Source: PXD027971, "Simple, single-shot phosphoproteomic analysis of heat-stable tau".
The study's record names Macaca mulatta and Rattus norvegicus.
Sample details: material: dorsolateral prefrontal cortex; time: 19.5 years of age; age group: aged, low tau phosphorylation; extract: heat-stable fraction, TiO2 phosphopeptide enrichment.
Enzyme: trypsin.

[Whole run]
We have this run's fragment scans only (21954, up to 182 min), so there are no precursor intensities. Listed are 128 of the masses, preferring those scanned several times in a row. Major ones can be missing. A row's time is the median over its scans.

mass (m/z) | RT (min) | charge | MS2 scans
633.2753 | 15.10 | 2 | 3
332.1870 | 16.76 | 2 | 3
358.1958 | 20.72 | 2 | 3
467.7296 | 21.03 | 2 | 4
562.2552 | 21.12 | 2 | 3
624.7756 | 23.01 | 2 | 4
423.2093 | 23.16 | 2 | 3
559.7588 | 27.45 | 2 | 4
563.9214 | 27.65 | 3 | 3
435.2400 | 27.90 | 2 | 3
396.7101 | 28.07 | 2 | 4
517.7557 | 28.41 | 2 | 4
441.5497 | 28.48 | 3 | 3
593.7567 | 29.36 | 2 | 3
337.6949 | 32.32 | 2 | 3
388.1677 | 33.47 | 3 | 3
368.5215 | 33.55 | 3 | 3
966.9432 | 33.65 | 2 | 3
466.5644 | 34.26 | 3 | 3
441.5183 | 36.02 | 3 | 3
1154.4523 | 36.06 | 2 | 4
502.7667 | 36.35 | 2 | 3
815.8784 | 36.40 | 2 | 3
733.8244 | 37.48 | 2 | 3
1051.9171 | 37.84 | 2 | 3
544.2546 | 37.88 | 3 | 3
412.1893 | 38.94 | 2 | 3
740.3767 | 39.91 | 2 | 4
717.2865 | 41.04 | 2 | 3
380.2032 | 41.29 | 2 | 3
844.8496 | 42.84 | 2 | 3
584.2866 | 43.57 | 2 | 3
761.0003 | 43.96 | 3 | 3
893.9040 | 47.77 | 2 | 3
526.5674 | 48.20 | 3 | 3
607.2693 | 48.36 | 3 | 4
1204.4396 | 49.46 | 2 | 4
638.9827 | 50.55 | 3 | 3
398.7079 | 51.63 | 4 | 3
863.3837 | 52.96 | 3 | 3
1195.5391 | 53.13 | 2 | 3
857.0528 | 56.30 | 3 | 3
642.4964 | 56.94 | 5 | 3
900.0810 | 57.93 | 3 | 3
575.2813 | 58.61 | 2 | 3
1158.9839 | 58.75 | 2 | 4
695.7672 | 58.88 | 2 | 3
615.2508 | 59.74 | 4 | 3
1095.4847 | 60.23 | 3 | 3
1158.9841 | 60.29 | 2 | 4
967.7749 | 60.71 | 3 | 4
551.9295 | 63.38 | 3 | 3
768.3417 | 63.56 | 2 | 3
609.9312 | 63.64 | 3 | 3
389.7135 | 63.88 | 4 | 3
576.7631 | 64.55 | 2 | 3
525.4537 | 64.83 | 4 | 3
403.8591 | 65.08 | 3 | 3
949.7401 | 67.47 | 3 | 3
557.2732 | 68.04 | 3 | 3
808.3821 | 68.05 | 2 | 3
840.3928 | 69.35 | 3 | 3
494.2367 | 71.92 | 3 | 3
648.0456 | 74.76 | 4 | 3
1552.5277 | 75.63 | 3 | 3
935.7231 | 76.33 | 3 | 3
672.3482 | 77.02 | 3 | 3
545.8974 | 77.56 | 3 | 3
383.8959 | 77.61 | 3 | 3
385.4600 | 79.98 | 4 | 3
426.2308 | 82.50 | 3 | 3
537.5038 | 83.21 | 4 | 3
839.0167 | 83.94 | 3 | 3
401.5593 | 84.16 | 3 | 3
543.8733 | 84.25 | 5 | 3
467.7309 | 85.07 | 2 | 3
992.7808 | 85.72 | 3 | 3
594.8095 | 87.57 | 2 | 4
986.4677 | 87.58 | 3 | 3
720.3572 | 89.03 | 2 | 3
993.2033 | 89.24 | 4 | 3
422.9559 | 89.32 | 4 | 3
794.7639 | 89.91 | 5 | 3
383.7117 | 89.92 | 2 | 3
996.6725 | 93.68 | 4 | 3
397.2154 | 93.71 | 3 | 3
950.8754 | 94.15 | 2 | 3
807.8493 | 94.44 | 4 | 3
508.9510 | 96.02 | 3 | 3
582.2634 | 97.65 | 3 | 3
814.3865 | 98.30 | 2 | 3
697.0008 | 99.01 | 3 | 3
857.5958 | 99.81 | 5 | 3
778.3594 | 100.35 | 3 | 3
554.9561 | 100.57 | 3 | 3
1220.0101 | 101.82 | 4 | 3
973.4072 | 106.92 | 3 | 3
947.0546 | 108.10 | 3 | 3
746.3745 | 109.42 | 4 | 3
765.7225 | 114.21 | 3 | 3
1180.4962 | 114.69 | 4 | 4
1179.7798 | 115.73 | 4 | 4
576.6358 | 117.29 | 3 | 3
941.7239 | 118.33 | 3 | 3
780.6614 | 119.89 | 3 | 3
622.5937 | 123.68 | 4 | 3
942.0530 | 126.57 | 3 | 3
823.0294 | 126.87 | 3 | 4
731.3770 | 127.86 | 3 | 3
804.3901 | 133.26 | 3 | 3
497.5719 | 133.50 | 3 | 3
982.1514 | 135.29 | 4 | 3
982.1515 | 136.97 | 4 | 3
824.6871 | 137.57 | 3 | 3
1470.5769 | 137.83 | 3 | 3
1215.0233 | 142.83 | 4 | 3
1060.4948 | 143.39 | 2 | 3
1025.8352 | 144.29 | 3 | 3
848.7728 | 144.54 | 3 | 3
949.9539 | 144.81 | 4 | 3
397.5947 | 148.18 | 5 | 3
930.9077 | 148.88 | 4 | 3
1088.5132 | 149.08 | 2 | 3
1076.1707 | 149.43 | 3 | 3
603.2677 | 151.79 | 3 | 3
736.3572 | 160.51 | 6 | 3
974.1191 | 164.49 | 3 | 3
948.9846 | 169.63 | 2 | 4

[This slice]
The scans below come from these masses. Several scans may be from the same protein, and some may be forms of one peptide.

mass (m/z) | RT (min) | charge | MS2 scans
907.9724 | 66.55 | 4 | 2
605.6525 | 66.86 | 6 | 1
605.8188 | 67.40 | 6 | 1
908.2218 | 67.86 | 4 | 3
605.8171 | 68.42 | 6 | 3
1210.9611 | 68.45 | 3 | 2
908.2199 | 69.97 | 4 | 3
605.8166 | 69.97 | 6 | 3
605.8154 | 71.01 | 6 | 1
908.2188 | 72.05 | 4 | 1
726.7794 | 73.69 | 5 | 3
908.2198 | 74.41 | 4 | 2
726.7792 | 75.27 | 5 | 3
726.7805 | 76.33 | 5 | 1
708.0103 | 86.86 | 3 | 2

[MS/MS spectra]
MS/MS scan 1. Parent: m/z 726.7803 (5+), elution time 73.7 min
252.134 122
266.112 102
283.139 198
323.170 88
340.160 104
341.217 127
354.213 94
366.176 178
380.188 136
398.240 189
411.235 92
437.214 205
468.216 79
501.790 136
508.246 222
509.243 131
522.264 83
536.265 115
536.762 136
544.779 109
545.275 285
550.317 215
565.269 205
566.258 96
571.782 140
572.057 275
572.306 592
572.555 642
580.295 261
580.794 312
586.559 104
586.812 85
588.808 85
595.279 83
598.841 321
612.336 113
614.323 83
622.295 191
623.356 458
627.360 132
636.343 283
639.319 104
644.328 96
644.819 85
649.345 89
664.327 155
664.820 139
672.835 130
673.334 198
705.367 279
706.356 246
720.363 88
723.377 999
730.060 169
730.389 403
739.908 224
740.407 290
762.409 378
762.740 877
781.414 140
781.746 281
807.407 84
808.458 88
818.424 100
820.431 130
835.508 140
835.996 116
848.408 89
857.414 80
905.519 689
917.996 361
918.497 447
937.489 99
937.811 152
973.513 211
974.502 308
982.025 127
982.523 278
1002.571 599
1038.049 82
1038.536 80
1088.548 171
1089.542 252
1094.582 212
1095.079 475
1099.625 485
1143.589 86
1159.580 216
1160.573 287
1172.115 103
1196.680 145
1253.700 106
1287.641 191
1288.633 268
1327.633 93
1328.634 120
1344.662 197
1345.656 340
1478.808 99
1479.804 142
Assignment: KPQGPQSPPGNAQGPPQQGGN[Deamidated]KPQGPPPPGKPQGPPK, probability 30%; else KPQGPQSPPGNAQGPPQQ[Deamidated]GGNKPQGPPPPGKPQGPPK, probability 20%; else KPQGPQSPPGNAQGPPQQGGNKPQGPPPPGKPQGPPK via the M+1 peak, probability 20%; else KPQGPQSPPGNAQGPPQ[Deamidated]QGGNKPQGPPPPGKPQGPPK, probability 20%
Protein: Uncharacterized protein (LOC695018, A0A5F8A3D5)
Fragment ions (top candidate): {"internal PPG": 252.13, "internal PQG": 283.14, "internal PPQ": 323.17, "internal PGNA": 340.16, "y3": 341.22, "b3": 354.21, "internal PPGN": 366.18, "y4": 398.24, "b4": 411.24, "internal PPGNA": 437.21, "y10(2+)": 501.79, "b11-NH3(2+)": 536.27, "b11-NH3(2+) isotope": 536.76, "b11(2+)": 544.78, "y11(2+)": 550.32, "internal PPGNAQ": 565.27, "b12-NH3(2+)": 571.78, "b12(2+)": 580.30, "b12(2+) isotope": 580.79, "internal PQGPQS": 595.28, "y12(2+)": 598.84, "y6": 623.36, "y13(2+)": 627.36, "b6": 636.34, "b13(2+)": 644.33, "b14-NH3(2+)": 664.33, "b14(2+)": 672.84, "b14(2+) isotope": 673.33, "b7-H2O": 705.37, "b7-NH3": 706.36, "b7": 723.38, "y22(3+)": 730.39, "y15(2+)": 739.91, "y15(2+) isotope": 740.41, "y23(3+)": 762.74, "y24(3+)": 781.75, "y8": 808.46, "b8": 820.43, "y9": 905.52, "y19(2+)": 918.50, "y29(3+)": 937.49, "b10": 974.50, "y20(2+)": 982.52, "y10": 1002.57, "y21-NH3(2+)": 1038.05, "b11": 1088.55, "y22(2+)": 1095.08, "y11": 1099.63, "y23(2+)": 1143.59, "b12": 1159.58, "y24(2+)": 1172.12, "y12": 1196.68, "y13": 1253.70, "b13": 1287.64, "b14-NH3": 1327.63, "b14-NH3 isotope": 1328.63, "b14": 1344.66, "y15": 1478.81, "y15 isotope": 1479.80}

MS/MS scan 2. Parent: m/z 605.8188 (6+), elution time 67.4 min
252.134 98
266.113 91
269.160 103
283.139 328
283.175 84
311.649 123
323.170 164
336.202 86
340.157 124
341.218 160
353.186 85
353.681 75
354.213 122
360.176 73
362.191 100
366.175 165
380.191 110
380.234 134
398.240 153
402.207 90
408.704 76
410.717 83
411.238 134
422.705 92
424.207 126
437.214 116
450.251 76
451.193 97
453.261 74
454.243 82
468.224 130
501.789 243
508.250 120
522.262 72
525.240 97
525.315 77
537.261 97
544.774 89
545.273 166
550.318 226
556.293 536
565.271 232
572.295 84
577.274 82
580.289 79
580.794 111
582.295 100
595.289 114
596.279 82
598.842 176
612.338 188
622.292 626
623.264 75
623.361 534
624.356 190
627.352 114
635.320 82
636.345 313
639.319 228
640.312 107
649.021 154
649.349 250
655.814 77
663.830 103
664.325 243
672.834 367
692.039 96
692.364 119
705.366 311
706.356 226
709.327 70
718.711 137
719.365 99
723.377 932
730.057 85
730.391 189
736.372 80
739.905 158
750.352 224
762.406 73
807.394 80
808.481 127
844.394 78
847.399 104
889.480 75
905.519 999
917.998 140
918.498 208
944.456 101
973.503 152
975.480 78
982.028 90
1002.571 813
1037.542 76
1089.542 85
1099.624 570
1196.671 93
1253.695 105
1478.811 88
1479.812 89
Assignment: KPQGPQSPPGNAQGPPQQGGNKPQGPPPPGKPQGPPK via the M+1 peak, probability 95%
Protein: Uncharacterized protein (LOC695018, A0A5F8A3D5)
Fragment ions: {"internal PPG": 252.13, "internal PQG": 283.14, "internal PGK": 283.18, "internal PPQ": 323.17, "b3-H2O": 336.20, "y3": 341.22, "b7-H2O(2+)": 353.19, "b7-NH3(2+)": 353.68, "b3": 354.21, "b7(2+)": 362.19, "internal PPGN": 366.18, "internal PQGP": 380.19, "y4": 398.24, "b8-NH3(2+)": 402.21, "b8(2+)": 410.72, "b4": 411.24, "internal PPGNA": 437.21, "y9(2+)": 453.26, "y10(2+)": 501.79, "internal PQGPQ": 508.25, "internal PGNAQG": 525.24, "b11(2+)": 544.77, "b11(2+) isotope": 545.27, "y11(2+)": 550.32, "internal PPGNAQ": 565.27, "b12(2+)": 580.29, "b12(2+) isotope": 580.79, "y12(2+)": 598.84, "y19(3+)": 612.34, "y13(2+)": 627.35, "b13-H2O(2+)": 635.32, "b6": 636.35, "b14-H2O(2+)": 663.83, "b14-NH3(2+)": 664.33, "b14(2+)": 672.83, "b7-H2O": 705.37, "b7-NH3": 706.36, "b7": 723.38, "y22(3+)": 730.06, "y22(3+) isotope": 730.39, "y15(2+)": 739.91, "y23(3+)": 762.41, "y18(2+)": 889.48, "y9": 905.52, "y19(2+)": 918.00, "y19(2+) isotope": 918.50, "y20-NH3(2+)": 973.50, "y20(2+)": 982.03, "y10": 1002.57, "y21-NH3(2+)": 1037.54, "y11": 1099.62, "y12": 1196.67, "y13": 1253.70, "y15": 1478.81, "y15 isotope": 1479.81}

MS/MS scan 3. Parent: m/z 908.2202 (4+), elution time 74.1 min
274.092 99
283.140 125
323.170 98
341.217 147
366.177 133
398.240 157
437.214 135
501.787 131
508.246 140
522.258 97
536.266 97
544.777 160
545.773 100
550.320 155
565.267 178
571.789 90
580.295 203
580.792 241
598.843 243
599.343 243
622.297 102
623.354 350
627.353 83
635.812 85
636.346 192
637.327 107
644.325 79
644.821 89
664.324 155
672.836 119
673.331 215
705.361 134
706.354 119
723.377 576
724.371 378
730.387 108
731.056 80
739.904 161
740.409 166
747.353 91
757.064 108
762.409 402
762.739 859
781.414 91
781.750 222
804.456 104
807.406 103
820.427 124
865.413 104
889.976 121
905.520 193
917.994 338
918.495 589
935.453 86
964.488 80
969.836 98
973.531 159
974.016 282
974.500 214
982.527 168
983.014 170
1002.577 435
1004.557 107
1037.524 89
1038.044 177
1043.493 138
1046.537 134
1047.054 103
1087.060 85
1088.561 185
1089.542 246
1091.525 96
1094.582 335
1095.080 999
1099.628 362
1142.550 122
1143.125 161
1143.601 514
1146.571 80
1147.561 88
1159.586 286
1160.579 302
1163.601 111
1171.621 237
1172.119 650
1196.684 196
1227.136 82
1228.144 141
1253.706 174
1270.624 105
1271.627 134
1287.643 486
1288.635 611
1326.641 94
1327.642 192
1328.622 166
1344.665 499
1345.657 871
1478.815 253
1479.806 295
Assignment: KPQGPQSPPGNAQGPPQQGGN[Deamidated]KPQGPPPPGKPQGPPK, probability 60%; else KPQGPQSPPGNAQGPPQQGGNKPQ[Deamidated]GPPPPGKPQGPPK, probability 30%
Too few site-determining ions to place the modification firmly.
Protein: Uncharacterized protein (LOC695018, A0A5F8A3D5)
Fragment ions (top candidate): {"internal PQG": 283.14, "internal PPQ": 323.17, "y3": 341.22, "internal PPGN": 366.18, "y4": 398.24, "internal PPGNA": 437.21, "y10(2+)": 501.79, "b11-NH3(2+)": 536.27, "b11(2+)": 544.78, "y11(2+)": 550.32, "b12-NH3(2+)": 571.79, "b12(2+)": 580.30, "b12(2+) isotope": 580.79, "y12(2+)": 598.84, "y12(2+) isotope": 599.34, "y6": 623.35, "y13(2+)": 627.35, "b13-NH3(2+)": 635.81, "b6": 636.35, "b13(2+)": 644.33, "b14-NH3(2+)": 664.32, "b14(2+)": 672.84, "b7-H2O": 705.36, "b7-NH3": 706.35, "b7": 723.38, "y22(3+)": 730.39, "y15(2+)": 739.90, "y15(2+) isotope": 740.41, "y23(3+)": 762.74, "y24(3+)": 781.75, "b8": 820.43, "y18(2+)": 889.98, "y9": 905.52, "y19(2+)": 918.50, "y30(3+)": 969.84, "y20-NH3(2+)": 974.02, "b10": 974.50, "y20(2+)": 982.53, "y10": 1002.58, "y21-NH3(2+)": 1038.04, "y21(2+)": 1046.54, "b11": 1088.56, "y22(2+)": 1095.08, "y11": 1099.63, "b12-NH3": 1142.55, "y23(2+)": 1143.60, "b12": 1159.59, "b12 isotope": 1160.58, "y24-NH3(2+)": 1163.60, "y24(2+)": 1172.12, "y12": 1196.68, "y13": 1253.71, "b13-NH3": 1270.62, "b13-NH3 isotope": 1271.63, "b13": 1287.64, "b14-H2O": 1326.64, "b14-NH3": 1327.64, "b14": 1344.67, "y15": 1478.82, "y15 isotope": 1479.81}

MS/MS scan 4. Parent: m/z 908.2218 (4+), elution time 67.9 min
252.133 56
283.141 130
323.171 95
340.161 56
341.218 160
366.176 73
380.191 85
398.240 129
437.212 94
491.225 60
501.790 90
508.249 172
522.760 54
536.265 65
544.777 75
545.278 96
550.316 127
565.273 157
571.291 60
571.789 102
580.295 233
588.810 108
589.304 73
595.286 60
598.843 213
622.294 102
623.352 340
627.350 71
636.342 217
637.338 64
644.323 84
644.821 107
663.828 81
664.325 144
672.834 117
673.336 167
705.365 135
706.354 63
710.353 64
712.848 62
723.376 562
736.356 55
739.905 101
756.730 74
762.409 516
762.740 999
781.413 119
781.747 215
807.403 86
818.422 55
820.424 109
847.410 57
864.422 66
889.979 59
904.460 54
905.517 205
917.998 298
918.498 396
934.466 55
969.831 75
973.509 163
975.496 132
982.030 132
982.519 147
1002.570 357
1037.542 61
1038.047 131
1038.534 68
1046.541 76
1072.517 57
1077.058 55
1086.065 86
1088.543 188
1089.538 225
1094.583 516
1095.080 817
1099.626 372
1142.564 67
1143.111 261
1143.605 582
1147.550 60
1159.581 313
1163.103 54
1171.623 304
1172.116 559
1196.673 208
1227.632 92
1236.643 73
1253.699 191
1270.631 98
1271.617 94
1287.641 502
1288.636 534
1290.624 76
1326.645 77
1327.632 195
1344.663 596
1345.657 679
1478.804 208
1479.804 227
Assignment: KPQGPQSPPGNAQGPPQQGGNKPQGPPPPGKPQGPPK via the M+1 peak, probability 45%; else KPQGPQSPPGNAQGPPQQGGN[Deamidated]KPQGPPPPGKPQGPPK, probability 30%; else KPQGPQSPPGNAQGPPQ[Deamidated]QGGNKPQGPPPPGKPQGPPK, probability 5%; else KPQGPQSPPGNAQGPPQQ[Deamidated]GGNKPQGPPPPGKPQGPPK, probability 5%
Protein: Uncharacterized protein (LOC695018, A0A5F8A3D5)
Fragment ions (top candidate): {"internal PPG": 252.13, "internal PQG": 283.14, "internal PPQ": 323.17, "internal PGNA": 340.16, "y3": 341.22, "internal PPGN": 366.18, "internal PQGP": 380.19, "y4": 398.24, "internal PPGNA": 437.21, "y10(2+)": 501.79, "internal PQGPQ": 508.25, "b11-NH3(2+)": 536.27, "b11(2+)": 544.78, "b11(2+) isotope": 545.28, "y11(2+)": 550.32, "internal PPGNAQ": 565.27, "b12-H2O(2+)": 571.29, "b12-NH3(2+)": 571.79, "b12(2+)": 580.30, "internal PQGPQS": 595.29, "y12(2+)": 598.84, "y6": 623.35, "y13(2+)": 627.35, "b6": 636.34, "b13(2+)": 644.32, "b13(2+) isotope": 644.82, "b14-H2O(2+)": 663.83, "b14-NH3(2+)": 664.33, "b14(2+)": 672.83, "b14(2+) isotope": 673.34, "b7-H2O": 705.37, "b7-NH3": 706.35, "b15-NH3(2+)": 712.85, "b7": 723.38, "y15(2+)": 739.91, "y23(3+)": 762.41, "y23(3+) isotope": 762.74, "y24(3+)": 781.41, "y24(3+) isotope": 781.75, "b8": 820.42, "y9": 905.52, "y19(2+)": 918.00, "y19(2+) isotope": 918.50, "y20-NH3(2+)": 973.51, "y20(2+)": 982.03, "y10": 1002.57, "y21-NH3(2+)": 1037.54, "y21-NH3(2+) isotope": 1038.05, "y22-NH3(2+)": 1086.07, "b11": 1088.54, "b11 isotope": 1089.54, "y22(2+)": 1094.58, "y22(2+) isotope": 1095.08, "y11": 1099.63, "b12-NH3": 1142.56, "y23(2+)": 1143.11, "y23(2+) isotope": 1143.61, "b12": 1159.58, "y24-NH3(2+)": 1163.10, "y24(2+)": 1171.62, "y24(2+) isotope": 1172.12, "y12": 1196.67, "y13": 1253.70, "b13-NH3": 1270.63, "b13": 1287.64, "b13 isotope": 1288.64, "b14-H2O": 1326.65, "b14-NH3": 1327.63, "b14": 1344.66, "b14 isotope": 1345.66, "y15": 1478.80, "y15 isotope": 1479.80}

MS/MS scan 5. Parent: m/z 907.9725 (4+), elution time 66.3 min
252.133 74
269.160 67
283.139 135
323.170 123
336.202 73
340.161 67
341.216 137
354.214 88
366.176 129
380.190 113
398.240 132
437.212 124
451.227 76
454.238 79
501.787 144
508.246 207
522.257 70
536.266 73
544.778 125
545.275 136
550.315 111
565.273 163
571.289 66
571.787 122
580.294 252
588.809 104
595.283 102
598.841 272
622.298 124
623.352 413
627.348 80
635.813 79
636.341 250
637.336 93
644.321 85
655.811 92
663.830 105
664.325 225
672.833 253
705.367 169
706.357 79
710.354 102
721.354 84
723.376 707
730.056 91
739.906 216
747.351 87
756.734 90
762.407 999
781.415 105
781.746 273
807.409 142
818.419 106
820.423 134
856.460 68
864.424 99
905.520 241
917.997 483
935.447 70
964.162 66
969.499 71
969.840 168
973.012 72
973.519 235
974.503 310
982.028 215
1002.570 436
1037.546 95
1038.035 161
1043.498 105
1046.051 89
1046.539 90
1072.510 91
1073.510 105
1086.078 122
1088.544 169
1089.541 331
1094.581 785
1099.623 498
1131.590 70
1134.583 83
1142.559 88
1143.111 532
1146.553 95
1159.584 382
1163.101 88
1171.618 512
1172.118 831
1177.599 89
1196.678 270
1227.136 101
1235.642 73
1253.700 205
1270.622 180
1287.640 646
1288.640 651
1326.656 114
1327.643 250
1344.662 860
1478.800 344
Assignment: KPQGPQSPPGNAQGPPQQGGNKPQGPPPPGKPQGPPK, probability 99%
Protein: Uncharacterized protein (LOC695018, A0A5F8A3D5)
Fragment ions: {"internal PPG": 252.13, "internal PQG": 283.14, "internal PPQ": 323.17, "b3-H2O": 336.20, "internal PGNA": 340.16, "y3": 341.22, "b3": 354.21, "internal PPGN": 366.18, "internal PQGP": 380.19, "y4": 398.24, "internal PPGNA": 437.21, "internal PPQQ": 451.23, "y10(2+)": 501.79, "b11-NH3(2+)": 536.27, "b11(2+)": 544.78, "b11(2+) isotope": 545.28, "y11(2+)": 550.32, "internal PPGNAQ": 565.27, "b12-H2O(2+)": 571.29, "b12-NH3(2+)": 571.79, "b12(2+)": 580.29, "internal PQGPQS": 595.28, "y12(2+)": 598.84, "y6": 623.35, "y13(2+)": 627.35, "b13-NH3(2+)": 635.81, "b6": 636.34, "b13(2+)": 644.32, "b14-H2O(2+)": 663.83, "b14-NH3(2+)": 664.33, "b14(2+)": 672.83, "b7-H2O": 705.37, "b7-NH3": 706.36, "b15(2+)": 721.35, "b7": 723.38, "y22(3+)": 730.06, "y15(2+)": 739.91, "y23(3+)": 762.41, "y24(3+)": 781.42, "y24(3+) isotope": 781.75, "b8": 820.42, "y9": 905.52, "y19(2+)": 918.00, "y30(3+)": 969.50, "y30(3+) isotope": 969.84, "y20-NH3(2+)": 973.52, "b10": 974.50, "y20(2+)": 982.03, "y10": 1002.57, "y21-NH3(2+)": 1037.55, "y21(2+)": 1046.05, "y22-NH3(2+)": 1086.08, "b11": 1088.54, "y22(2+)": 1094.58, "y11": 1099.62, "a12": 1131.59, "y23-NH3(2+)": 1134.58, "b12-NH3": 1142.56, "y23(2+)": 1143.11, "b12": 1159.58, "y24-NH3(2+)": 1163.10, "y24(2+)": 1171.62, "y24(2+) isotope": 1172.12, "y12": 1196.68, "y25-NH3(2+)": 1227.14, "y25(2+)": 1235.64, "y13": 1253.70, "b13-NH3": 1270.62, "b13": 1287.64, "b13 isotope": 1288.64, "b14-H2O": 1326.66, "b14-NH3": 1327.64, "b14": 1344.66, "y15": 1478.80}

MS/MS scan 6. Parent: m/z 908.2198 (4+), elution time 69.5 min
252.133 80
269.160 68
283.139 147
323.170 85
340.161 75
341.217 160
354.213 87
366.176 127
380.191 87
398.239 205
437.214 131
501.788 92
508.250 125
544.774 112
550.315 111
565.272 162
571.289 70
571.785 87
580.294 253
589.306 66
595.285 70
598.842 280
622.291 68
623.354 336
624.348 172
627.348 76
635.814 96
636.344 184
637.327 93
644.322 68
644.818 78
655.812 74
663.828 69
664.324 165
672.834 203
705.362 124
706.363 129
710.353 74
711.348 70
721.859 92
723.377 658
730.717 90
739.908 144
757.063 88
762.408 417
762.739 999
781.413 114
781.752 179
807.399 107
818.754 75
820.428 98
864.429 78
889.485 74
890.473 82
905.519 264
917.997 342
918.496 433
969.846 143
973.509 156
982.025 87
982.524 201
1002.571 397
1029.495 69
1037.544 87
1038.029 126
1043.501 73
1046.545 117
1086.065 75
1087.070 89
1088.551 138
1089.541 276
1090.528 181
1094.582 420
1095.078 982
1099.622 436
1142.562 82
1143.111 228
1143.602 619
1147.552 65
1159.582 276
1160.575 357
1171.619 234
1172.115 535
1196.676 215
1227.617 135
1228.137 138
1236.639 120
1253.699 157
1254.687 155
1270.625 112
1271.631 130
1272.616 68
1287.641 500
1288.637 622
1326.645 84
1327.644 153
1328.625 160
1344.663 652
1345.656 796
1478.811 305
Assignment: KPQGPQSPPGNAQGPPQQGGNKPQGPPPPGKPQGPPK via the M+1 peak, probability 25%; else KPQGPQSPPGNAQGPPQQ[Deamidated]GGNKPQGPPPPGKPQGPPK, probability 25%; else KPQGPQSPPGNAQGPPQ[Deamidated]QGGNKPQGPPPPGKPQGPPK, probability 25%; else KPQGPQSPPGNAQGPPQQGGN[Deamidated]KPQGPPPPGKPQGPPK, probability 10%
Protein: Uncharacterized protein (LOC695018, A0A5F8A3D5)
Fragment ions (top candidate): {"internal PPG": 252.13, "internal PQG": 283.14, "internal PPQ": 323.17, "internal PGNA": 340.16, "y3": 341.22, "b3": 354.21, "internal PPGN": 366.18, "internal PQGP": 380.19, "y4": 398.24, "internal PPGNA": 437.21, "y10(2+)": 501.79, "internal PQGPQ": 508.25, "b11(2+)": 544.77, "y11(2+)": 550.32, "internal PPGNAQ": 565.27, "b12-H2O(2+)": 571.29, "b12-NH3(2+)": 571.79, "b12(2+)": 580.29, "internal PQGPQS": 595.29, "y12(2+)": 598.84, "y6": 623.35, "y13(2+)": 627.35, "b13-NH3(2+)": 635.81, "b6": 636.34, "b13(2+)": 644.32, "b13(2+) isotope": 644.82, "b14-H2O(2+)": 663.83, "b14-NH3(2+)": 664.32, "b14(2+)": 672.83, "b7-H2O": 705.36, "b7-H2O isotope": 706.36, "b7": 723.38, "y15(2+)": 739.91, "y23(3+)": 762.41, "y23(3+) isotope": 762.74, "y24(3+)": 781.41, "y24(3+) isotope": 781.75, "b8": 820.43, "y18(2+)": 889.49, "y9": 905.52, "y19(2+)": 918.00, "y19(2+) isotope": 918.50, "y20-NH3(2+)": 973.51, "y20(2+)": 982.03, "y20(2+) isotope": 982.52, "y10": 1002.57, "y21-NH3(2+)": 1037.54, "y22-NH3(2+)": 1086.07, "b11": 1088.55, "y22(2+)": 1094.58, "y22(2+) isotope": 1095.08, "y11": 1099.62, "b12-NH3": 1142.56, "y23(2+)": 1143.11, "b12": 1159.58, "b12 isotope": 1160.58, "y24(2+)": 1171.62, "y24(2+) isotope": 1172.12, "y12": 1196.68, "y13": 1253.70, "b13-NH3": 1270.63, "b13-NH3 isotope": 1271.63, "b13": 1287.64, "b13 isotope": 1288.64, "b14-H2O": 1326.65, "b14-NH3": 1327.64, "b14": 1344.66, "b14 isotope": 1345.66, "y15": 1478.81}

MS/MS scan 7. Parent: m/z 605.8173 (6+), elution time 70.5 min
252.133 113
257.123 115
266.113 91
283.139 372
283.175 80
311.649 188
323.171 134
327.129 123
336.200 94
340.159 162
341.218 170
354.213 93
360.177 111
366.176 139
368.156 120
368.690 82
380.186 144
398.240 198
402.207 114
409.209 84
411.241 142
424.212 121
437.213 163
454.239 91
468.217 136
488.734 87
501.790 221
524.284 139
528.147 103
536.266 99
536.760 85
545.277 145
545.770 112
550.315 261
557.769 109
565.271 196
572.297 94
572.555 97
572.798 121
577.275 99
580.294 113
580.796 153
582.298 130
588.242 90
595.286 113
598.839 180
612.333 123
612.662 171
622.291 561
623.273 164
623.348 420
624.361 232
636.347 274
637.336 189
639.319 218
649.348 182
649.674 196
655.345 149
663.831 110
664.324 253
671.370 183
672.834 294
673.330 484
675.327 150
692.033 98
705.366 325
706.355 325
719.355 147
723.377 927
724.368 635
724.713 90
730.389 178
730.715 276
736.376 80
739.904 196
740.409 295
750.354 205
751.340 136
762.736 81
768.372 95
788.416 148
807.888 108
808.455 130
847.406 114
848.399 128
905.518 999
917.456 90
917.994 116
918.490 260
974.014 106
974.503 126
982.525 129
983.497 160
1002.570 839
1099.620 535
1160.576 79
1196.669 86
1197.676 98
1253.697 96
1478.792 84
Assignment: KPQGPQSPPGNAQGPPQQGGN[Deamidated]KPQGPPPPGKPQGPPK, probability 40%; else KPQGPQSPPGNAQGPPQQGGNKPQGPPPPGKPQGPPK via the M+1 peak, probability 25%; else KPQGPQSPPGN[Deamidated]AQGPPQQGGNKPQGPPPPGKPQGPPK, probability 15%; else KPQGPQSPPGNAQGPPQQ[Deamidated]GGNKPQGPPPPGKPQGPPK, probability 10%
Protein: Uncharacterized protein (LOC695018, A0A5F8A3D5)
Fragment ions (top candidate): {"internal PPG": 252.13, "internal QQ": 257.12, "internal PQG": 283.14, "internal PGK": 283.18, "internal PPQ": 323.17, "b3-H2O": 336.20, "internal PGNA": 340.16, "y3": 341.22, "b3": 354.21, "internal PPGN": 366.18, "y4": 398.24, "b8-NH3(2+)": 402.21, "b4": 411.24, "internal PPGNA": 437.21, "internal PGNAQ": 468.22, "y10(2+)": 501.79, "b11-NH3(2+)": 536.27, "y11(2+)": 550.32, "internal PPGNAQ": 565.27, "b12(2+)": 580.29, "b12(2+) isotope": 580.80, "internal PQGPQS": 595.29, "y12(2+)": 598.84, "y19(3+)": 612.66, "y6": 623.35, "b6": 636.35, "y20(3+)": 655.35, "b14-H2O(2+)": 663.83, "b14-NH3(2+)": 664.32, "b14(2+)": 672.83, "b7-H2O": 705.37, "b7-NH3": 706.36, "b7": 723.38, "y22(3+)": 730.39, "y15(2+)": 739.90, "y15(2+) isotope": 740.41, "y23(3+)": 762.74, "y8": 808.46, "y9": 905.52, "b19-H2O(2+)": 917.46, "y19(2+)": 918.49, "y20-NH3(2+)": 974.01, "b10": 974.50, "y20(2+)": 982.53, "y10": 1002.57, "y11": 1099.62, "y12": 1196.67, "y12 isotope": 1197.68, "y13": 1253.70, "y15": 1478.79}

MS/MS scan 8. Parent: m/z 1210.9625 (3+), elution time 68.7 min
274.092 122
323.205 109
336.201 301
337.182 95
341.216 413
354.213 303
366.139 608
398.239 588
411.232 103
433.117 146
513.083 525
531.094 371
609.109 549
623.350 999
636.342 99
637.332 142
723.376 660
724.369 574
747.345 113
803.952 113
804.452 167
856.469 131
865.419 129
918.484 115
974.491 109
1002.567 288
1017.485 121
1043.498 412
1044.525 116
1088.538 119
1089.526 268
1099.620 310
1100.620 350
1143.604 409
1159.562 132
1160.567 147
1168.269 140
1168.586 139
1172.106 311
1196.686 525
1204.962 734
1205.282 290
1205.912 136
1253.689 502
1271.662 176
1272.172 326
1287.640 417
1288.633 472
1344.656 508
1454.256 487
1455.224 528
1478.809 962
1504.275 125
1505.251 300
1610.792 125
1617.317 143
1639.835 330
Assignment: KPQGPQSPPGNAQGPPQQGGN[Deamidated]KPQGPPPPGKPQGPPK via the M+1 peak, probability 75%; else KPQGPQSPPGNAQGPPQ[Deamidated]QGGNKPQGPPPPGKPQGPPK via the M+1 peak, probability 5%; else KPQGPQSPPGNAQGPPQQ[Deamidated]GGNKPQGPPPPGKPQGPPK via the M+1 peak, probability 5%
Protein: Uncharacterized protein (LOC695018, A0A5F8A3D5)
Fragment ions (top candidate): {"y3-H2O": 323.21, "b3-H2O": 336.20, "b3-NH3": 337.18, "y3": 341.22, "b3": 354.21, "y4": 398.24, "b4": 411.23, "y6": 623.35, "b6": 636.34, "b7": 723.38, "y16(2+)": 803.95, "y16(2+) isotope": 804.45, "y19(2+)": 918.48, "b10": 974.49, "y10": 1002.57, "b11": 1088.54, "y11": 1099.62, "y11 isotope": 1100.62, "y23(2+)": 1143.60, "b12": 1159.56, "b12 isotope": 1160.57, "y24(2+)": 1172.11, "y12": 1196.69, "precursor-NH3(3+)": 1204.96, "y13": 1253.69, "y26(2+)": 1271.66, "y26(2+) isotope": 1272.17, "b13": 1287.64, "b13 isotope": 1288.63, "b14": 1344.66, "y30(2+)": 1454.26, "y15": 1478.81, "b31(2+)": 1504.28}

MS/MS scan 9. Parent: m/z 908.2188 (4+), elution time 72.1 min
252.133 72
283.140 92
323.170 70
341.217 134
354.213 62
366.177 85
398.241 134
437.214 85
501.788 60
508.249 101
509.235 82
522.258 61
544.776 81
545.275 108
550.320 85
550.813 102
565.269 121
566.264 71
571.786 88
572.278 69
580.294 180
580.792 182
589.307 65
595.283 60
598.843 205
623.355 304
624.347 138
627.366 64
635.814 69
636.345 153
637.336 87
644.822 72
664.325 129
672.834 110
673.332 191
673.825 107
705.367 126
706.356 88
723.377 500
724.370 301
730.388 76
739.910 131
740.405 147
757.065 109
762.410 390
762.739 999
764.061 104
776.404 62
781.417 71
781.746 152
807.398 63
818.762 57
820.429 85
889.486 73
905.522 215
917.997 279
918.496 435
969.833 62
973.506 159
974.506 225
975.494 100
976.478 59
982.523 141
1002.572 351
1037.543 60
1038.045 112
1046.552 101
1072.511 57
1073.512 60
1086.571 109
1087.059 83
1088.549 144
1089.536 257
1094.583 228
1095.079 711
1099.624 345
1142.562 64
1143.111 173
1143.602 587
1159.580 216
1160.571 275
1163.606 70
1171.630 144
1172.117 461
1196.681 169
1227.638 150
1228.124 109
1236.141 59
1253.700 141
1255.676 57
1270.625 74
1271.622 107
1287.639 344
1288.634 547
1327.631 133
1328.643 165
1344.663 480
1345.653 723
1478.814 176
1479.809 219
Compared with scan 5, this peptide measures about 0.99 Da heavier. The peaks in common include scan 5's y11, y11(2+), y12, y12(2+), y13, y15, y15(2+) and y19(2+). Moved by the same mass, divided by the ion's charge: scan 5's y20(2+) to 982.52, y21(2+) to 1046.55, y22(2+) to 1095.08, y22(3+) to 730.39, y23(2+) to 1143.60.
Assignment: KPQGPQSPPGNAQGPPQQ[Deamidated]GGNKPQGPPPPGKPQGPPK, probability 65%; else KPQGPQSPPGNAQGPPQQGGN[Deamidated]KPQGPPPPGKPQGPPK, probability 20%; else KPQGPQSPPGNAQGPPQ[Deamidated]QGGNKPQGPPPPGKPQGPPK, probability 10%
Too few site-determining ions to place the modification firmly.
Protein: Uncharacterized protein (LOC695018, A0A5F8A3D5)
Fragment ions (top candidate): {"internal PPG": 252.13, "internal PQG": 283.14, "internal PPQ": 323.17, "y3": 341.22, "b3": 354.21, "internal PPGN": 366.18, "y4": 398.24, "internal PPGNA": 437.21, "y10(2+)": 501.79, "internal PQGPQ": 508.25, "internal PPQQ[Deamidated]G": 509.24, "b11(2+)": 544.78, "b11(2+) isotope": 545.28, "y11(2+)": 550.32, "internal PPGNAQ": 565.27, "b12-NH3(2+)": 571.79, "b12(2+)": 580.29, "b12(2+) isotope": 580.79, "internal PQGPQS": 595.28, "y12(2+)": 598.84, "y6": 623.36, "b13-NH3(2+)": 635.81, "b6": 636.35, "b14-NH3(2+)": 664.33, "b14(2+)": 672.83, "b7-H2O": 705.37, "b7-NH3": 706.36, "b7": 723.38, "y22(3+)": 730.39, "y15(2+)": 739.91, "y15(2+) isotope": 740.41, "y23(3+)": 762.74, "y24(3+)": 781.75, "b8": 820.43, "y18(2+)": 889.49, "y9": 905.52, "y19(2+)": 918.00, "y19(2+) isotope": 918.50, "y30(3+)": 969.83, "b10": 974.51, "y20(2+)": 982.52, "y10": 1002.57, "y21-NH3(2+)": 1038.05, "y21(2+)": 1046.55, "y22-NH3(2+)": 1086.57, "b11": 1088.55, "y22(2+)": 1095.08, "y11": 1099.62, "b12-NH3": 1142.56, "y23(2+)": 1143.60, "b12": 1159.58, "y24-NH3(2+)": 1163.61, "y24(2+)": 1172.12, "y12": 1196.68, "y25-NH3(2+)": 1227.64, "y25(2+)": 1236.14, "y13": 1253.70, "b13-NH3": 1270.63, "b13-NH3 isotope": 1271.62, "b13": 1287.64, "b14-NH3": 1327.63, "b14-NH3 isotope": 1328.64, "b14": 1344.66, "y15": 1478.81, "y15 isotope": 1479.81}

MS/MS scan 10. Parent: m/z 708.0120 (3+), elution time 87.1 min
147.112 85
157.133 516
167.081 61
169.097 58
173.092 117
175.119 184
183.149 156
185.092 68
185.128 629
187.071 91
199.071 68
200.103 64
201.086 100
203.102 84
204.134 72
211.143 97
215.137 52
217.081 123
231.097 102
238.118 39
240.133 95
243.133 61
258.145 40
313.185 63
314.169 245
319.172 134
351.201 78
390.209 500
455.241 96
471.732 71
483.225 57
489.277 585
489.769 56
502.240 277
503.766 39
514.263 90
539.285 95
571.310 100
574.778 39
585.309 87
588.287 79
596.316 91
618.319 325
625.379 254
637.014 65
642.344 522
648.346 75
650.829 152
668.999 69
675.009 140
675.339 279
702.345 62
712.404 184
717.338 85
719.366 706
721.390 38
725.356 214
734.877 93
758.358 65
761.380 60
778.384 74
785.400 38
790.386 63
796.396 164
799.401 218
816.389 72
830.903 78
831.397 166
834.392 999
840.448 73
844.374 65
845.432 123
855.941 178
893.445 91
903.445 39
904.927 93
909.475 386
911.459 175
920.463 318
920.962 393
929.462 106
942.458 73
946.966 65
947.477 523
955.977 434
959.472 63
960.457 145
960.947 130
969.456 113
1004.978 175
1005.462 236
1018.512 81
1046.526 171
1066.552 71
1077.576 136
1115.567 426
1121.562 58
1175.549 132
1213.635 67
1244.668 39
Assignment: IAELERQS[Phospho]PALDTEVASGR, probability 99%
Protein: Formin-2 (FMN2, A0A5F7ZP55)
Fragment ions: {"a2": 157.13, "internal PA": 169.10, "internal AE-CO": 173.09, "y1": 175.12, "b2": 185.13, "internal DT-H2O": 199.07, "internal AE": 201.09, "internal TE-CO": 203.10, "internal EL-CO": 215.14, "internal DT": 217.08, "internal TE": 231.10, "internal VAS-H2O": 240.13, "internal EL": 243.13, "internal VAS": 258.15, "b3": 314.17, "y3": 319.17, "y4": 390.21, "b8-H3PO4(2+)": 455.24, "y5": 489.28, "b9-H3PO4(2+)": 503.77, "b10-H3PO4(2+)": 539.29, "y6": 618.32, "b6": 712.40, "y7": 719.37, "y14-H3PO4(2+)": 734.88, "y15-H3PO4(2+)": 799.40, "y8-H2O": 816.39, "y8": 834.39, "b7": 840.45, "y16-H3PO4(2+)": 855.94, "y16(2+)": 904.93, "b8-H3PO4": 909.48, "y17-H3PO4(2+)": 920.46, "y17-H3PO4(2+) isotope": 920.96, "y9-H2O": 929.46, "y9": 947.48, "y18-H3PO4(2+)": 955.98, "y17-NH3(2+)": 960.95, "y17(2+)": 969.46, "y18(2+)": 1004.98, "y10": 1018.51, "b10-H3PO4": 1077.58, "y11": 1115.57, "b10": 1175.55}

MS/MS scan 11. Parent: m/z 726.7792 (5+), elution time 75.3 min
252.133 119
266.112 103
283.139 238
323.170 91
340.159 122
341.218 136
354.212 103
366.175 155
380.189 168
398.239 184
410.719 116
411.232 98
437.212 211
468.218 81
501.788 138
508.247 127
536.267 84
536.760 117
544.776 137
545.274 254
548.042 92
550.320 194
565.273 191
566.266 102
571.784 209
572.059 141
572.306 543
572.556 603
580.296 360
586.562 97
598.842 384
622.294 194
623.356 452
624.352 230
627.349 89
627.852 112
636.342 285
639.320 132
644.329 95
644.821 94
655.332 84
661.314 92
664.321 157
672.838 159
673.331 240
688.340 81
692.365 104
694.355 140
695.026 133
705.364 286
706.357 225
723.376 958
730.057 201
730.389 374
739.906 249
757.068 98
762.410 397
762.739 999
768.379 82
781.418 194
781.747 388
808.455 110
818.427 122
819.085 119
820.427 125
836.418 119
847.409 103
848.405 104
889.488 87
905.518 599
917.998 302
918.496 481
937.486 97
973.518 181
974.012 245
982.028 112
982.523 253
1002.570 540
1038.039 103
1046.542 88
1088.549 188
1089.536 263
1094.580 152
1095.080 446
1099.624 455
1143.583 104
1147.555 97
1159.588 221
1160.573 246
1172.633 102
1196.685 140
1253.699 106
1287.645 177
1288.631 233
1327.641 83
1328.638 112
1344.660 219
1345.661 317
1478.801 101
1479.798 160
Assignment: KPQGPQSPPGNAQGPPQQGGNKPQGPPPPGKPQGPPK via the M+1 peak, probability 50%; else KPQGPQSPPGNAQGPPQQ[Deamidated]GGNKPQGPPPPGKPQGPPK, probability 15%; else KPQGPQSPPGNAQGPPQ[Deamidated]QGGNKPQGPPPPGKPQGPPK, probability 15%; else KPQGPQSPPGNAQGPPQQGGN[Deamidated]KPQGPPPPGKPQGPPK, probability 5%
Protein: Uncharacterized protein (LOC695018, A0A5F8A3D5)
Fragment ions (top candidate): {"internal PPG": 252.13, "internal PQG": 283.14, "internal PPQ": 323.17, "internal PGNA": 340.16, "y3": 341.22, "b3": 354.21, "internal PPGN": 366.18, "internal PQGP": 380.19, "y4": 398.24, "b8(2+)": 410.72, "b4": 411.23, "internal PPGNA": 437.21, "internal PGNAQ": 468.22, "y10(2+)": 501.79, "internal PQGPQ": 508.25, "b11-NH3(2+)": 536.27, "b11(2+)": 544.78, "b11(2+) isotope": 545.27, "y11(2+)": 550.32, "internal PPGNAQ": 565.27, "b12-NH3(2+)": 571.78, "b12(2+)": 580.30, "y12(2+)": 598.84, "y6": 623.36, "y13(2+)": 627.35, "y13(2+) isotope": 627.85, "b6": 636.34, "b13(2+)": 644.33, "b14-NH3(2+)": 664.32, "b14(2+)": 672.84, "b7-H2O": 705.36, "b7-NH3": 706.36, "b7": 723.38, "y22(3+)": 730.06, "y22(3+) isotope": 730.39, "y15(2+)": 739.91, "y23(3+)": 762.41, "y23(3+) isotope": 762.74, "y24(3+)": 781.42, "y24(3+) isotope": 781.75, "y8": 808.46, "b8": 820.43, "y18(2+)": 889.49, "y9": 905.52, "y19(2+)": 918.00, "y19(2+) isotope": 918.50, "y20-NH3(2+)": 973.52, "y20-NH3(2+) isotope": 974.01, "y20(2+)": 982.03, "y20(2+) isotope": 982.52, "y10": 1002.57, "b11": 1088.55, "y22(2+)": 1094.58, "y22(2+) isotope": 1095.08, "y11": 1099.62, "b12": 1159.59, "y12": 1196.69, "y13": 1253.70, "b13": 1287.65, "b14-NH3": 1327.64, "b14-NH3 isotope": 1328.64, "b14": 1344.66, "b14 isotope": 1345.66, "y15": 1478.80, "y15 isotope": 1479.80}

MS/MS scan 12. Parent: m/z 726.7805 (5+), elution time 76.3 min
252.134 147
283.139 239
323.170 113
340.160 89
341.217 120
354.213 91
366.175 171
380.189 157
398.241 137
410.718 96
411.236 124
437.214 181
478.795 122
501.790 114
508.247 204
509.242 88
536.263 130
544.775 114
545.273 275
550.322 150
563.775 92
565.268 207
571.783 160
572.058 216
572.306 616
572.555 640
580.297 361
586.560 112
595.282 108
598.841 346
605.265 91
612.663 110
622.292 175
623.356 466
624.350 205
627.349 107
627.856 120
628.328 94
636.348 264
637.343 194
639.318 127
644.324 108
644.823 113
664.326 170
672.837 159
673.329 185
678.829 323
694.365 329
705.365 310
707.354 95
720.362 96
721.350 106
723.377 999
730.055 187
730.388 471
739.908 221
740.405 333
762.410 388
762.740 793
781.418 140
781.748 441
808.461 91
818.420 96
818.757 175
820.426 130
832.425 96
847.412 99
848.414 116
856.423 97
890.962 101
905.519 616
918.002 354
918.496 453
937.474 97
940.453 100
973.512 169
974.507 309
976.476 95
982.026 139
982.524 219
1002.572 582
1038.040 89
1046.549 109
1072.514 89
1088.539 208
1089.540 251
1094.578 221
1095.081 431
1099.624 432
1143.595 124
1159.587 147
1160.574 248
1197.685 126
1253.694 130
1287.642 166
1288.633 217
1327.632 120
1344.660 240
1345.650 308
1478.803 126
Assignment: KPQGPQSPPGNAQGPPQ[Deamidated]QGGNKPQGPPPPGKPQGPPK, probability 30%; else KPQGPQSPPGNAQGPPQQGGN[Deamidated]KPQGPPPPGKPQGPPK, probability 25%; else KPQGPQSPPGNAQGPPQQGGNKPQGPPPPGKPQGPPK via the M+1 peak, probability 20%; else KPQGPQSPPGNAQGPPQQ[Deamidated]GGNKPQGPPPPGKPQGPPK, probability 20%
Protein: Uncharacterized protein (LOC695018, A0A5F8A3D5)
Fragment ions (top candidate): {"internal PPG": 252.13, "internal PQG": 283.14, "internal PGNA": 340.16, "y3": 341.22, "b3": 354.21, "internal PPGN": 366.18, "internal PQGP": 380.19, "y4": 398.24, "b8(2+)": 410.72, "b4": 411.24, "internal PPGNA": 437.21, "y10(2+)": 501.79, "internal PQGPQ": 508.25, "b11-NH3(2+)": 536.26, "b11(2+)": 544.78, "y11(2+)": 550.32, "internal PPGNAQ": 565.27, "b12-NH3(2+)": 571.78, "b12(2+)": 580.30, "internal PQGPQS": 595.28, "y12(2+)": 598.84, "y6": 623.36, "y13(2+)": 627.35, "y13(2+) isotope": 627.86, "b6": 636.35, "b13(2+)": 644.32, "b13(2+) isotope": 644.82, "b14-NH3(2+)": 664.33, "b14(2+)": 672.84, "b7-H2O": 705.37, "b15(2+)": 721.35, "b7": 723.38, "y22(3+)": 730.39, "y15(2+)": 739.91, "y15(2+) isotope": 740.41, "y23(3+)": 762.74, "y24(3+)": 781.75, "y8": 808.46, "b8": 820.43, "y9": 905.52, "y19(2+)": 918.00, "y19(2+) isotope": 918.50, "y29(3+)": 937.47, "y20-NH3(2+)": 973.51, "b10": 974.51, "y20(2+)": 982.03, "y20(2+) isotope": 982.52, "y10": 1002.57, "y21-NH3(2+)": 1038.04, "y21(2+)": 1046.55, "b11": 1088.54, "b11 isotope": 1089.54, "y22(2+)": 1095.08, "y11": 1099.62, "y23(2+)": 1143.60, "b12": 1159.59, "y13": 1253.69, "b13": 1287.64, "b14-NH3": 1327.63, "b14": 1344.66, "y15": 1478.80}

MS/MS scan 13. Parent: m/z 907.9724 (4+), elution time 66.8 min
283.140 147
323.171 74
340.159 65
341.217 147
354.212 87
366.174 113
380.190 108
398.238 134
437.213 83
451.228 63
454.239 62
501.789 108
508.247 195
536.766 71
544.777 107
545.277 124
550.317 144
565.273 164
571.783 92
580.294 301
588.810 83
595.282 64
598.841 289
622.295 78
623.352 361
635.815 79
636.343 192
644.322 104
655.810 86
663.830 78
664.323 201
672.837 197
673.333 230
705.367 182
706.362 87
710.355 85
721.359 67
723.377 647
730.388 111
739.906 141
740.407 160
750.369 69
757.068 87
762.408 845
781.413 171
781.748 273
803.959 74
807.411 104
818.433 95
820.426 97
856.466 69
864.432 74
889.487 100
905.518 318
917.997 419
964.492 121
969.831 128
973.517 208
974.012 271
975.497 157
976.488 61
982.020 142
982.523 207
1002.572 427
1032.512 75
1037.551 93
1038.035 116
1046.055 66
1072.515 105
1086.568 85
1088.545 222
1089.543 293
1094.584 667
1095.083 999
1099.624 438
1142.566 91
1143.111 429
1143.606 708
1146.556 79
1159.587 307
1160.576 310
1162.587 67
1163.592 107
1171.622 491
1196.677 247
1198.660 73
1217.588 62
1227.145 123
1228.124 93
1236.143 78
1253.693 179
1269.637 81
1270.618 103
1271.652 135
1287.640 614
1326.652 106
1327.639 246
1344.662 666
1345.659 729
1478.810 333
Same precursor as scan 5. Recurring here: scan 5's y19(2+), y20(2+), y21(2+), y22(2+), y23(2+), y23(3+), y24(2+) and y24(3+).
Assignment: KPQGPQSPPGNAQGPPQQGGNKPQGPPPPGKPQGPPK, probability 99%
Protein: Uncharacterized protein (LOC695018, A0A5F8A3D5)
Fragment ions: {"internal PQG": 283.14, "internal PPQ": 323.17, "internal PGNA": 340.16, "y3": 341.22, "b3": 354.21, "internal PPGN": 366.17, "internal PQGP": 380.19, "y4": 398.24, "internal PPGNA": 437.21, "internal PPQQ": 451.23, "y10(2+)": 501.79, "internal PQGPQ": 508.25, "b11(2+)": 544.78, "b11(2+) isotope": 545.28, "y11(2+)": 550.32, "internal PPGNAQ": 565.27, "b12-NH3(2+)": 571.78, "b12(2+)": 580.29, "internal PQGPQS": 595.28, "y12(2+)": 598.84, "y6": 623.35, "b13-NH3(2+)": 635.82, "b6": 636.34, "b13(2+)": 644.32, "b14-H2O(2+)": 663.83, "b14-NH3(2+)": 664.32, "b14(2+)": 672.84, "b14(2+) isotope": 673.33, "b7-H2O": 705.37, "b15(2+)": 721.36, "b7": 723.38, "y15(2+)": 739.91, "y15(2+) isotope": 740.41, "y23(3+)": 762.41, "y24(3+)": 781.41, "y24(3+) isotope": 781.75, "y16(2+)": 803.96, "b8": 820.43, "y18(2+)": 889.49, "y9": 905.52, "y19(2+)": 918.00, "y20-NH3(2+)": 973.52, "y20-NH3(2+) isotope": 974.01, "y20(2+)": 982.02, "y20(2+) isotope": 982.52, "y10": 1002.57, "y21-NH3(2+)": 1037.55, "y21(2+)": 1046.06, "b11": 1088.55, "b11 isotope": 1089.54, "y22(2+)": 1094.58, "y22(2+) isotope": 1095.08, "y11": 1099.62, "b12-NH3": 1142.57, "y23(2+)": 1143.11, "y23(2+) isotope": 1143.61, "b12": 1159.59, "y24(2+)": 1171.62, "y12": 1196.68, "y25-NH3(2+)": 1227.15, "y13": 1253.69, "b13-H2O": 1269.64, "b13-NH3": 1270.62, "b13": 1287.64, "b14-H2O": 1326.65, "b14-NH3": 1327.64, "b14": 1344.66, "b14 isotope": 1345.66, "y15": 1478.81}

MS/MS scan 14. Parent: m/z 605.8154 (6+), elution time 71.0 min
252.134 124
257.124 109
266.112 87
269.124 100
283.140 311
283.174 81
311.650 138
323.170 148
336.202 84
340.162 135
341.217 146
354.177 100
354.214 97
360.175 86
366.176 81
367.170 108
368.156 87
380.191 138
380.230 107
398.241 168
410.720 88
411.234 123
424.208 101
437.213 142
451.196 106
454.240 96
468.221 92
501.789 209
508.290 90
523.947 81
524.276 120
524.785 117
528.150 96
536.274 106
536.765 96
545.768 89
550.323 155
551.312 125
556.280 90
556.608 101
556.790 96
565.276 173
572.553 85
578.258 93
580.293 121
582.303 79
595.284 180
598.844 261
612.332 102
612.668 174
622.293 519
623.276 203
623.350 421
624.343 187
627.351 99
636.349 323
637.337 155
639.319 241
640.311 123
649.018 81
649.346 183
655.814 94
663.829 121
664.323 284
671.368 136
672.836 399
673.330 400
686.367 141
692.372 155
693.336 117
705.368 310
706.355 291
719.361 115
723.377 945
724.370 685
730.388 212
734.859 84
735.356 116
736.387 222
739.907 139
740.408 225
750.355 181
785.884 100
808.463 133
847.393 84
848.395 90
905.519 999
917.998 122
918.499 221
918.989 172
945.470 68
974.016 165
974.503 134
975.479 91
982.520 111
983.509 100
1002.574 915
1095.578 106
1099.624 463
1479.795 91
Relative to scan 5, this peptide measures about 0.99 Da heavier. Recurring here: scan 5's y6, y9, y10, y10(2+), y11, y11(2+), y12(2+) and y13(2+). Moved by the same mass, divided by the ion's charge: that scan's y15 to 1479.80, y15(2+) to 740.41, y19(2+) to 918.50, y20(2+) to 982.52, y22(3+) to 730.39.
Assignment: KPQGPQSPPGNAQGPPQQGGNKPQ[Deamidated]GPPPPGKPQGPPK, probability 55%; else KPQGPQSPPGNAQGPPQQ[Deamidated]GGNKPQGPPPPGKPQGPPK, probability 15%; else KPQGPQSPPGNAQGPPQQGGN[Deamidated]KPQGPPPPGKPQGPPK, probability 15%; else KPQGPQSPPGNAQGPPQQGGNKPQGPPPPGKPQGPPK via the M+1 peak, probability 5%
Protein: Uncharacterized protein (LOC695018, A0A5F8A3D5)
Fragment ions (top candidate): {"internal PPG": 252.13, "internal QQ": 257.12, "internal PGN": 269.12, "internal PQG": 283.14, "internal PGK": 283.17, "internal PPQ": 323.17, "b3-H2O": 336.20, "internal PGNA": 340.16, "y3": 341.22, "internal PQQ": 354.18, "b3": 354.21, "internal PPGN": 366.18, "internal PQGP": 380.19, "y4-H2O": 380.23, "y4": 398.24, "b8(2+)": 410.72, "b4": 411.23, "internal PPGNA": 437.21, "internal PGNAQ": 468.22, "y10(2+)": 501.79, "b5": 508.29, "y11(2+)": 550.32, "internal PPGNAQ": 565.28, "b12(2+)": 580.29, "internal PQGPQS": 595.28, "y12(2+)": 598.84, "y19(3+)": 612.67, "y6": 623.35, "y13(2+)": 627.35, "b6": 636.35, "b14-H2O(2+)": 663.83, "b14-NH3(2+)": 664.32, "b14(2+)": 672.84, "b7-H2O": 705.37, "b7-NH3": 706.36, "b7": 723.38, "y22(3+)": 730.39, "y15(2+)": 740.41, "y8": 808.46, "y9": 905.52, "y19(2+)": 918.50, "y20-NH3(2+)": 974.02, "b10": 974.50, "y20(2+)": 982.52, "y10": 1002.57, "y11": 1099.62, "y15": 1479.80}

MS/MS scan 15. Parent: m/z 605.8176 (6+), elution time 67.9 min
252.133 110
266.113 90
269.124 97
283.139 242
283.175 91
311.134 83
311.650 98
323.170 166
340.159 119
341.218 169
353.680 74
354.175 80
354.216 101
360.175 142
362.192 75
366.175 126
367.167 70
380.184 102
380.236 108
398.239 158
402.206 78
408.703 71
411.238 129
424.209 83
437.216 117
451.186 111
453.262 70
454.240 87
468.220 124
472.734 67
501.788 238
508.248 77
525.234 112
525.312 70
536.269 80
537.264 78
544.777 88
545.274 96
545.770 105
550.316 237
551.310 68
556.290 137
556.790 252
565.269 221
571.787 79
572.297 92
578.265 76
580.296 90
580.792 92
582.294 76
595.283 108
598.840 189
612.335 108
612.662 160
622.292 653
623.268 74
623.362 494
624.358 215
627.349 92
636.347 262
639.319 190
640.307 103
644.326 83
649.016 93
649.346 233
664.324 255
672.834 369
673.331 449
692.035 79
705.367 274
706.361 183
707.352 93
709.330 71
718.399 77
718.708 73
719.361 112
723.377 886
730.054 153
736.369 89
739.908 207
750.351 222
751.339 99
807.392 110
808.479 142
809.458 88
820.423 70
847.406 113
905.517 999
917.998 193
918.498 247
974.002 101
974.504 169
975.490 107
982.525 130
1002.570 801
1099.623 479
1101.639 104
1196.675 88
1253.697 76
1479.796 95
Assignment: KPQGPQSPPGNAQGPPQQGGNKPQGPPPPGKPQGPPK via the M+1 peak, probability 40%; else KPQGPQSPPGNAQGPPQQ[Deamidated]GGNKPQGPPPPGKPQGPPK, probability 25%; else KPQGPQSPPGNAQGPPQQGGN[Deamidated]KPQGPPPPGKPQGPPK, probability 15%
Protein: Uncharacterized protein (LOC695018, A0A5F8A3D5), if the peptide is right
Fragment ions (top candidate): {"internal PPG": 252.13, "internal PGN": 269.12, "internal PQG": 283.14, "internal PGK": 283.18, "internal PPQ": 323.17, "internal PGNA": 340.16, "y3": 341.22, "b7-NH3(2+)": 353.68, "internal PQQ": 354.18, "b3": 354.22, "b7(2+)": 362.19, "internal PPGN": 366.18, "y4": 398.24, "b8-NH3(2+)": 402.21, "b4": 411.24, "internal PPGNA": 437.22, "y9(2+)": 453.26, "internal PGNAQ": 468.22, "y10(2+)": 501.79, "internal PQGPQ": 508.25, "b11-NH3(2+)": 536.27, "b11(2+)": 544.78, "b11(2+) isotope": 545.27, "y11(2+)": 550.32, "internal PPGNAQ": 565.27, "b12-NH3(2+)": 571.79, "b12(2+)": 580.30, "internal PQGPQS": 595.28, "y12(2+)": 598.84, "y19(3+)": 612.34, "y13(2+)": 627.35, "b6": 636.35, "b13(2+)": 644.33, "b14-NH3(2+)": 664.32, "b14(2+)": 672.83, "b14(2+) isotope": 673.33, "b7-H2O": 705.37, "b7": 723.38, "y22(3+)": 730.05, "y15(2+)": 739.91, "b8": 820.42, "y9": 905.52, "y19(2+)": 918.00, "y19(2+) isotope": 918.50, "b10": 974.50, "y10": 1002.57, "y11": 1099.62, "y12": 1196.68, "y13": 1253.70}

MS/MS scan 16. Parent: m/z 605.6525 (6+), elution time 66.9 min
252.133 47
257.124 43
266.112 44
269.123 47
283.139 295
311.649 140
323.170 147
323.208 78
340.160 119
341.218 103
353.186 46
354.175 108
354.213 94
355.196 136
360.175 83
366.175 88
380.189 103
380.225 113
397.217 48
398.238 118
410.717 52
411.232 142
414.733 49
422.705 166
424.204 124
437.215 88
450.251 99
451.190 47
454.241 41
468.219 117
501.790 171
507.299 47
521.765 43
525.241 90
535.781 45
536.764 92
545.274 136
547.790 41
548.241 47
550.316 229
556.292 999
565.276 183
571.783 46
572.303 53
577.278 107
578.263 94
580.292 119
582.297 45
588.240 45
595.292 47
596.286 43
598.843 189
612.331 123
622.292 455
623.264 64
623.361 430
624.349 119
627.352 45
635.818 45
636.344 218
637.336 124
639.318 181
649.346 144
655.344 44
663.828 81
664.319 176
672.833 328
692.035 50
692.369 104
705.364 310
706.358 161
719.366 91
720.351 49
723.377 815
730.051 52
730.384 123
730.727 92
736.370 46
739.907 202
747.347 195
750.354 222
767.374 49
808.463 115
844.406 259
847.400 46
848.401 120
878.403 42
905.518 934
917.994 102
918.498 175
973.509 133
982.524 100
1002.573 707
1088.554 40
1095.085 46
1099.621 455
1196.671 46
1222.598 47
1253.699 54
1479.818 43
The same neutral mass as scan 5, at another charge. Shared peaks include that scan's y11(2+), y12, y12(2+), y13, y13(2+), y15(2+), y19(2+) and y22(3+).
Assignment: KPQGPQSPPGNAQGPPQQGGNKPQGPPPPGKPQGPPK, probability 99%
Protein: Uncharacterized protein (LOC695018, A0A5F8A3D5)
Fragment ions: {"internal PPG": 252.13, "internal QQ": 257.12, "internal PGN": 269.12, "internal PQG": 283.14, "internal PPQ": 323.17, "y3-H2O": 323.21, "internal PGNA": 340.16, "y3": 341.22, "b7-H2O(2+)": 353.19, "internal PQQ": 354.18, "b3": 354.21, "internal PPGN": 366.18, "internal PQGP": 380.19, "y4-H2O": 380.23, "internal GNKP": 397.22, "y4": 398.24, "b8(2+)": 410.72, "b4": 411.23, "internal PPGNA": 437.22, "internal PGNAQ": 468.22, "y10(2+)": 501.79, "internal PGNAQG": 525.24, "y11(2+)": 550.32, "b12-NH3(2+)": 571.78, "b12(2+)": 580.29, "y12(2+)": 598.84, "y19(3+)": 612.33, "y13(2+)": 627.35, "b13-NH3(2+)": 635.82, "b6": 636.34, "b14-H2O(2+)": 663.83, "b14-NH3(2+)": 664.32, "b14(2+)": 672.83, "b7-H2O": 705.36, "b7-NH3": 706.36, "b7": 723.38, "y22(3+)": 730.05, "y22(3+) isotope": 730.38, "y15(2+)": 739.91, "y8": 808.46, "y9": 905.52, "y19(2+)": 917.99, "y19(2+) isotope": 918.50, "y20-NH3(2+)": 973.51, "y10": 1002.57, "b11": 1088.55, "y11": 1099.62, "y12": 1196.67, "y13": 1253.70}

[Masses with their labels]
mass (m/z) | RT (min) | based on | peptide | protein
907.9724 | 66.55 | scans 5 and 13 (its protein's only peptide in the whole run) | KPQGPQSPPGNAQGPPQQGGNKPQGPPPPGKPQGPPK | Uncharacterized protein (A0A5F8A3D5) (rests on one peptide)
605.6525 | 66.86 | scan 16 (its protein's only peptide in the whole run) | KPQGPQSPPGNAQGPPQQGGNKPQGPPPPGKPQGPPK | Uncharacterized protein (A0A5F8A3D5) (rests on one peptide)
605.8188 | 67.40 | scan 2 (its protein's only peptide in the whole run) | KPQGPQSPPGNAQGPPQQGGNKPQGPPPPGKPQGPPK via the M+1 peak | Uncharacterized protein (A0A5F8A3D5) (rests on one peptide)
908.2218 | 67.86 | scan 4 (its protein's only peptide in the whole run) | KPQGPQSPPGNAQGPPQQGGNKPQGPPPPGKPQGPPK via the M+1 peak (modification uncertain) | Uncharacterized protein (A0A5F8A3D5) (rests on one peptide)
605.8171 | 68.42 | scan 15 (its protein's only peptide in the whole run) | KPQGPQSPPGNAQGPPQQGGNKPQGPPPPGKPQGPPK via the M+1 peak (only a guess) | Uncharacterized protein (A0A5F8A3D5), if the peptide is right (rests on one peptide)
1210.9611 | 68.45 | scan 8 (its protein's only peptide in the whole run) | KPQGPQSPPGNAQGPPQQGGN[Deamidated]KPQGPPPPGKPQGPPK via the M+1 peak (uncertain) | Uncharacterized protein (A0A5F8A3D5) (rests on one peptide)
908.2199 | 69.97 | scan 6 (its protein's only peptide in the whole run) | KPQGPQSPPGNAQGPPQQGGNKPQGPPPPGKPQGPPK via the M+1 peak (modification uncertain) | Uncharacterized protein (A0A5F8A3D5) (rests on one peptide)
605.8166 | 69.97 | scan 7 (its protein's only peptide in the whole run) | KPQGPQSPPGNAQGPPQQGGN[Deamidated]KPQGPPPPGKPQGPPK (modification uncertain) | Uncharacterized protein (A0A5F8A3D5) (rests on one peptide)
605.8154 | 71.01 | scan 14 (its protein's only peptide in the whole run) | KPQGPQSPPGNAQGPPQQGGNKPQ[Deamidated]GPPPPGKPQGPPK (modification uncertain) | Uncharacterized protein (A0A5F8A3D5) (rests on one peptide)
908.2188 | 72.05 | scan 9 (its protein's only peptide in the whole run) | KPQGPQSPPGNAQGPPQQ[Deamidated]GGNKPQGPPPPGKPQGPPK (site uncertain) | Uncharacterized protein (A0A5F8A3D5) (rests on one peptide)
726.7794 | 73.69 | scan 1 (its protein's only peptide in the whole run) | KPQGPQSPPGNAQGPPQQGGN[Deamidated]KPQGPPPPGKPQGPPK (modification uncertain) | Uncharacterized protein (A0A5F8A3D5) (rests on one peptide)
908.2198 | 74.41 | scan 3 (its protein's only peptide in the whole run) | KPQGPQSPPGNAQGPPQQGGN[Deamidated]KPQGPPPPGKPQGPPK (site uncertain) | Uncharacterized protein (A0A5F8A3D5) (rests on one peptide)
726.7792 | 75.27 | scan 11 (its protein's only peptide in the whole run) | KPQGPQSPPGNAQGPPQQGGNKPQGPPPPGKPQGPPK via the M+1 peak (modification uncertain) | Uncharacterized protein (A0A5F8A3D5) (rests on one peptide)
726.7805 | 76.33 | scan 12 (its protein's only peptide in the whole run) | KPQGPQSPPGNAQGPPQ[Deamidated]QGGNKPQGPPPPGKPQGPPK (modification uncertain) | Uncharacterized protein (A0A5F8A3D5) (rests on one peptide)
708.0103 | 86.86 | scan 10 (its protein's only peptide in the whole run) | IAELERQS[Phospho]PALDTEVASGR | FMN2 (rests on one peptide)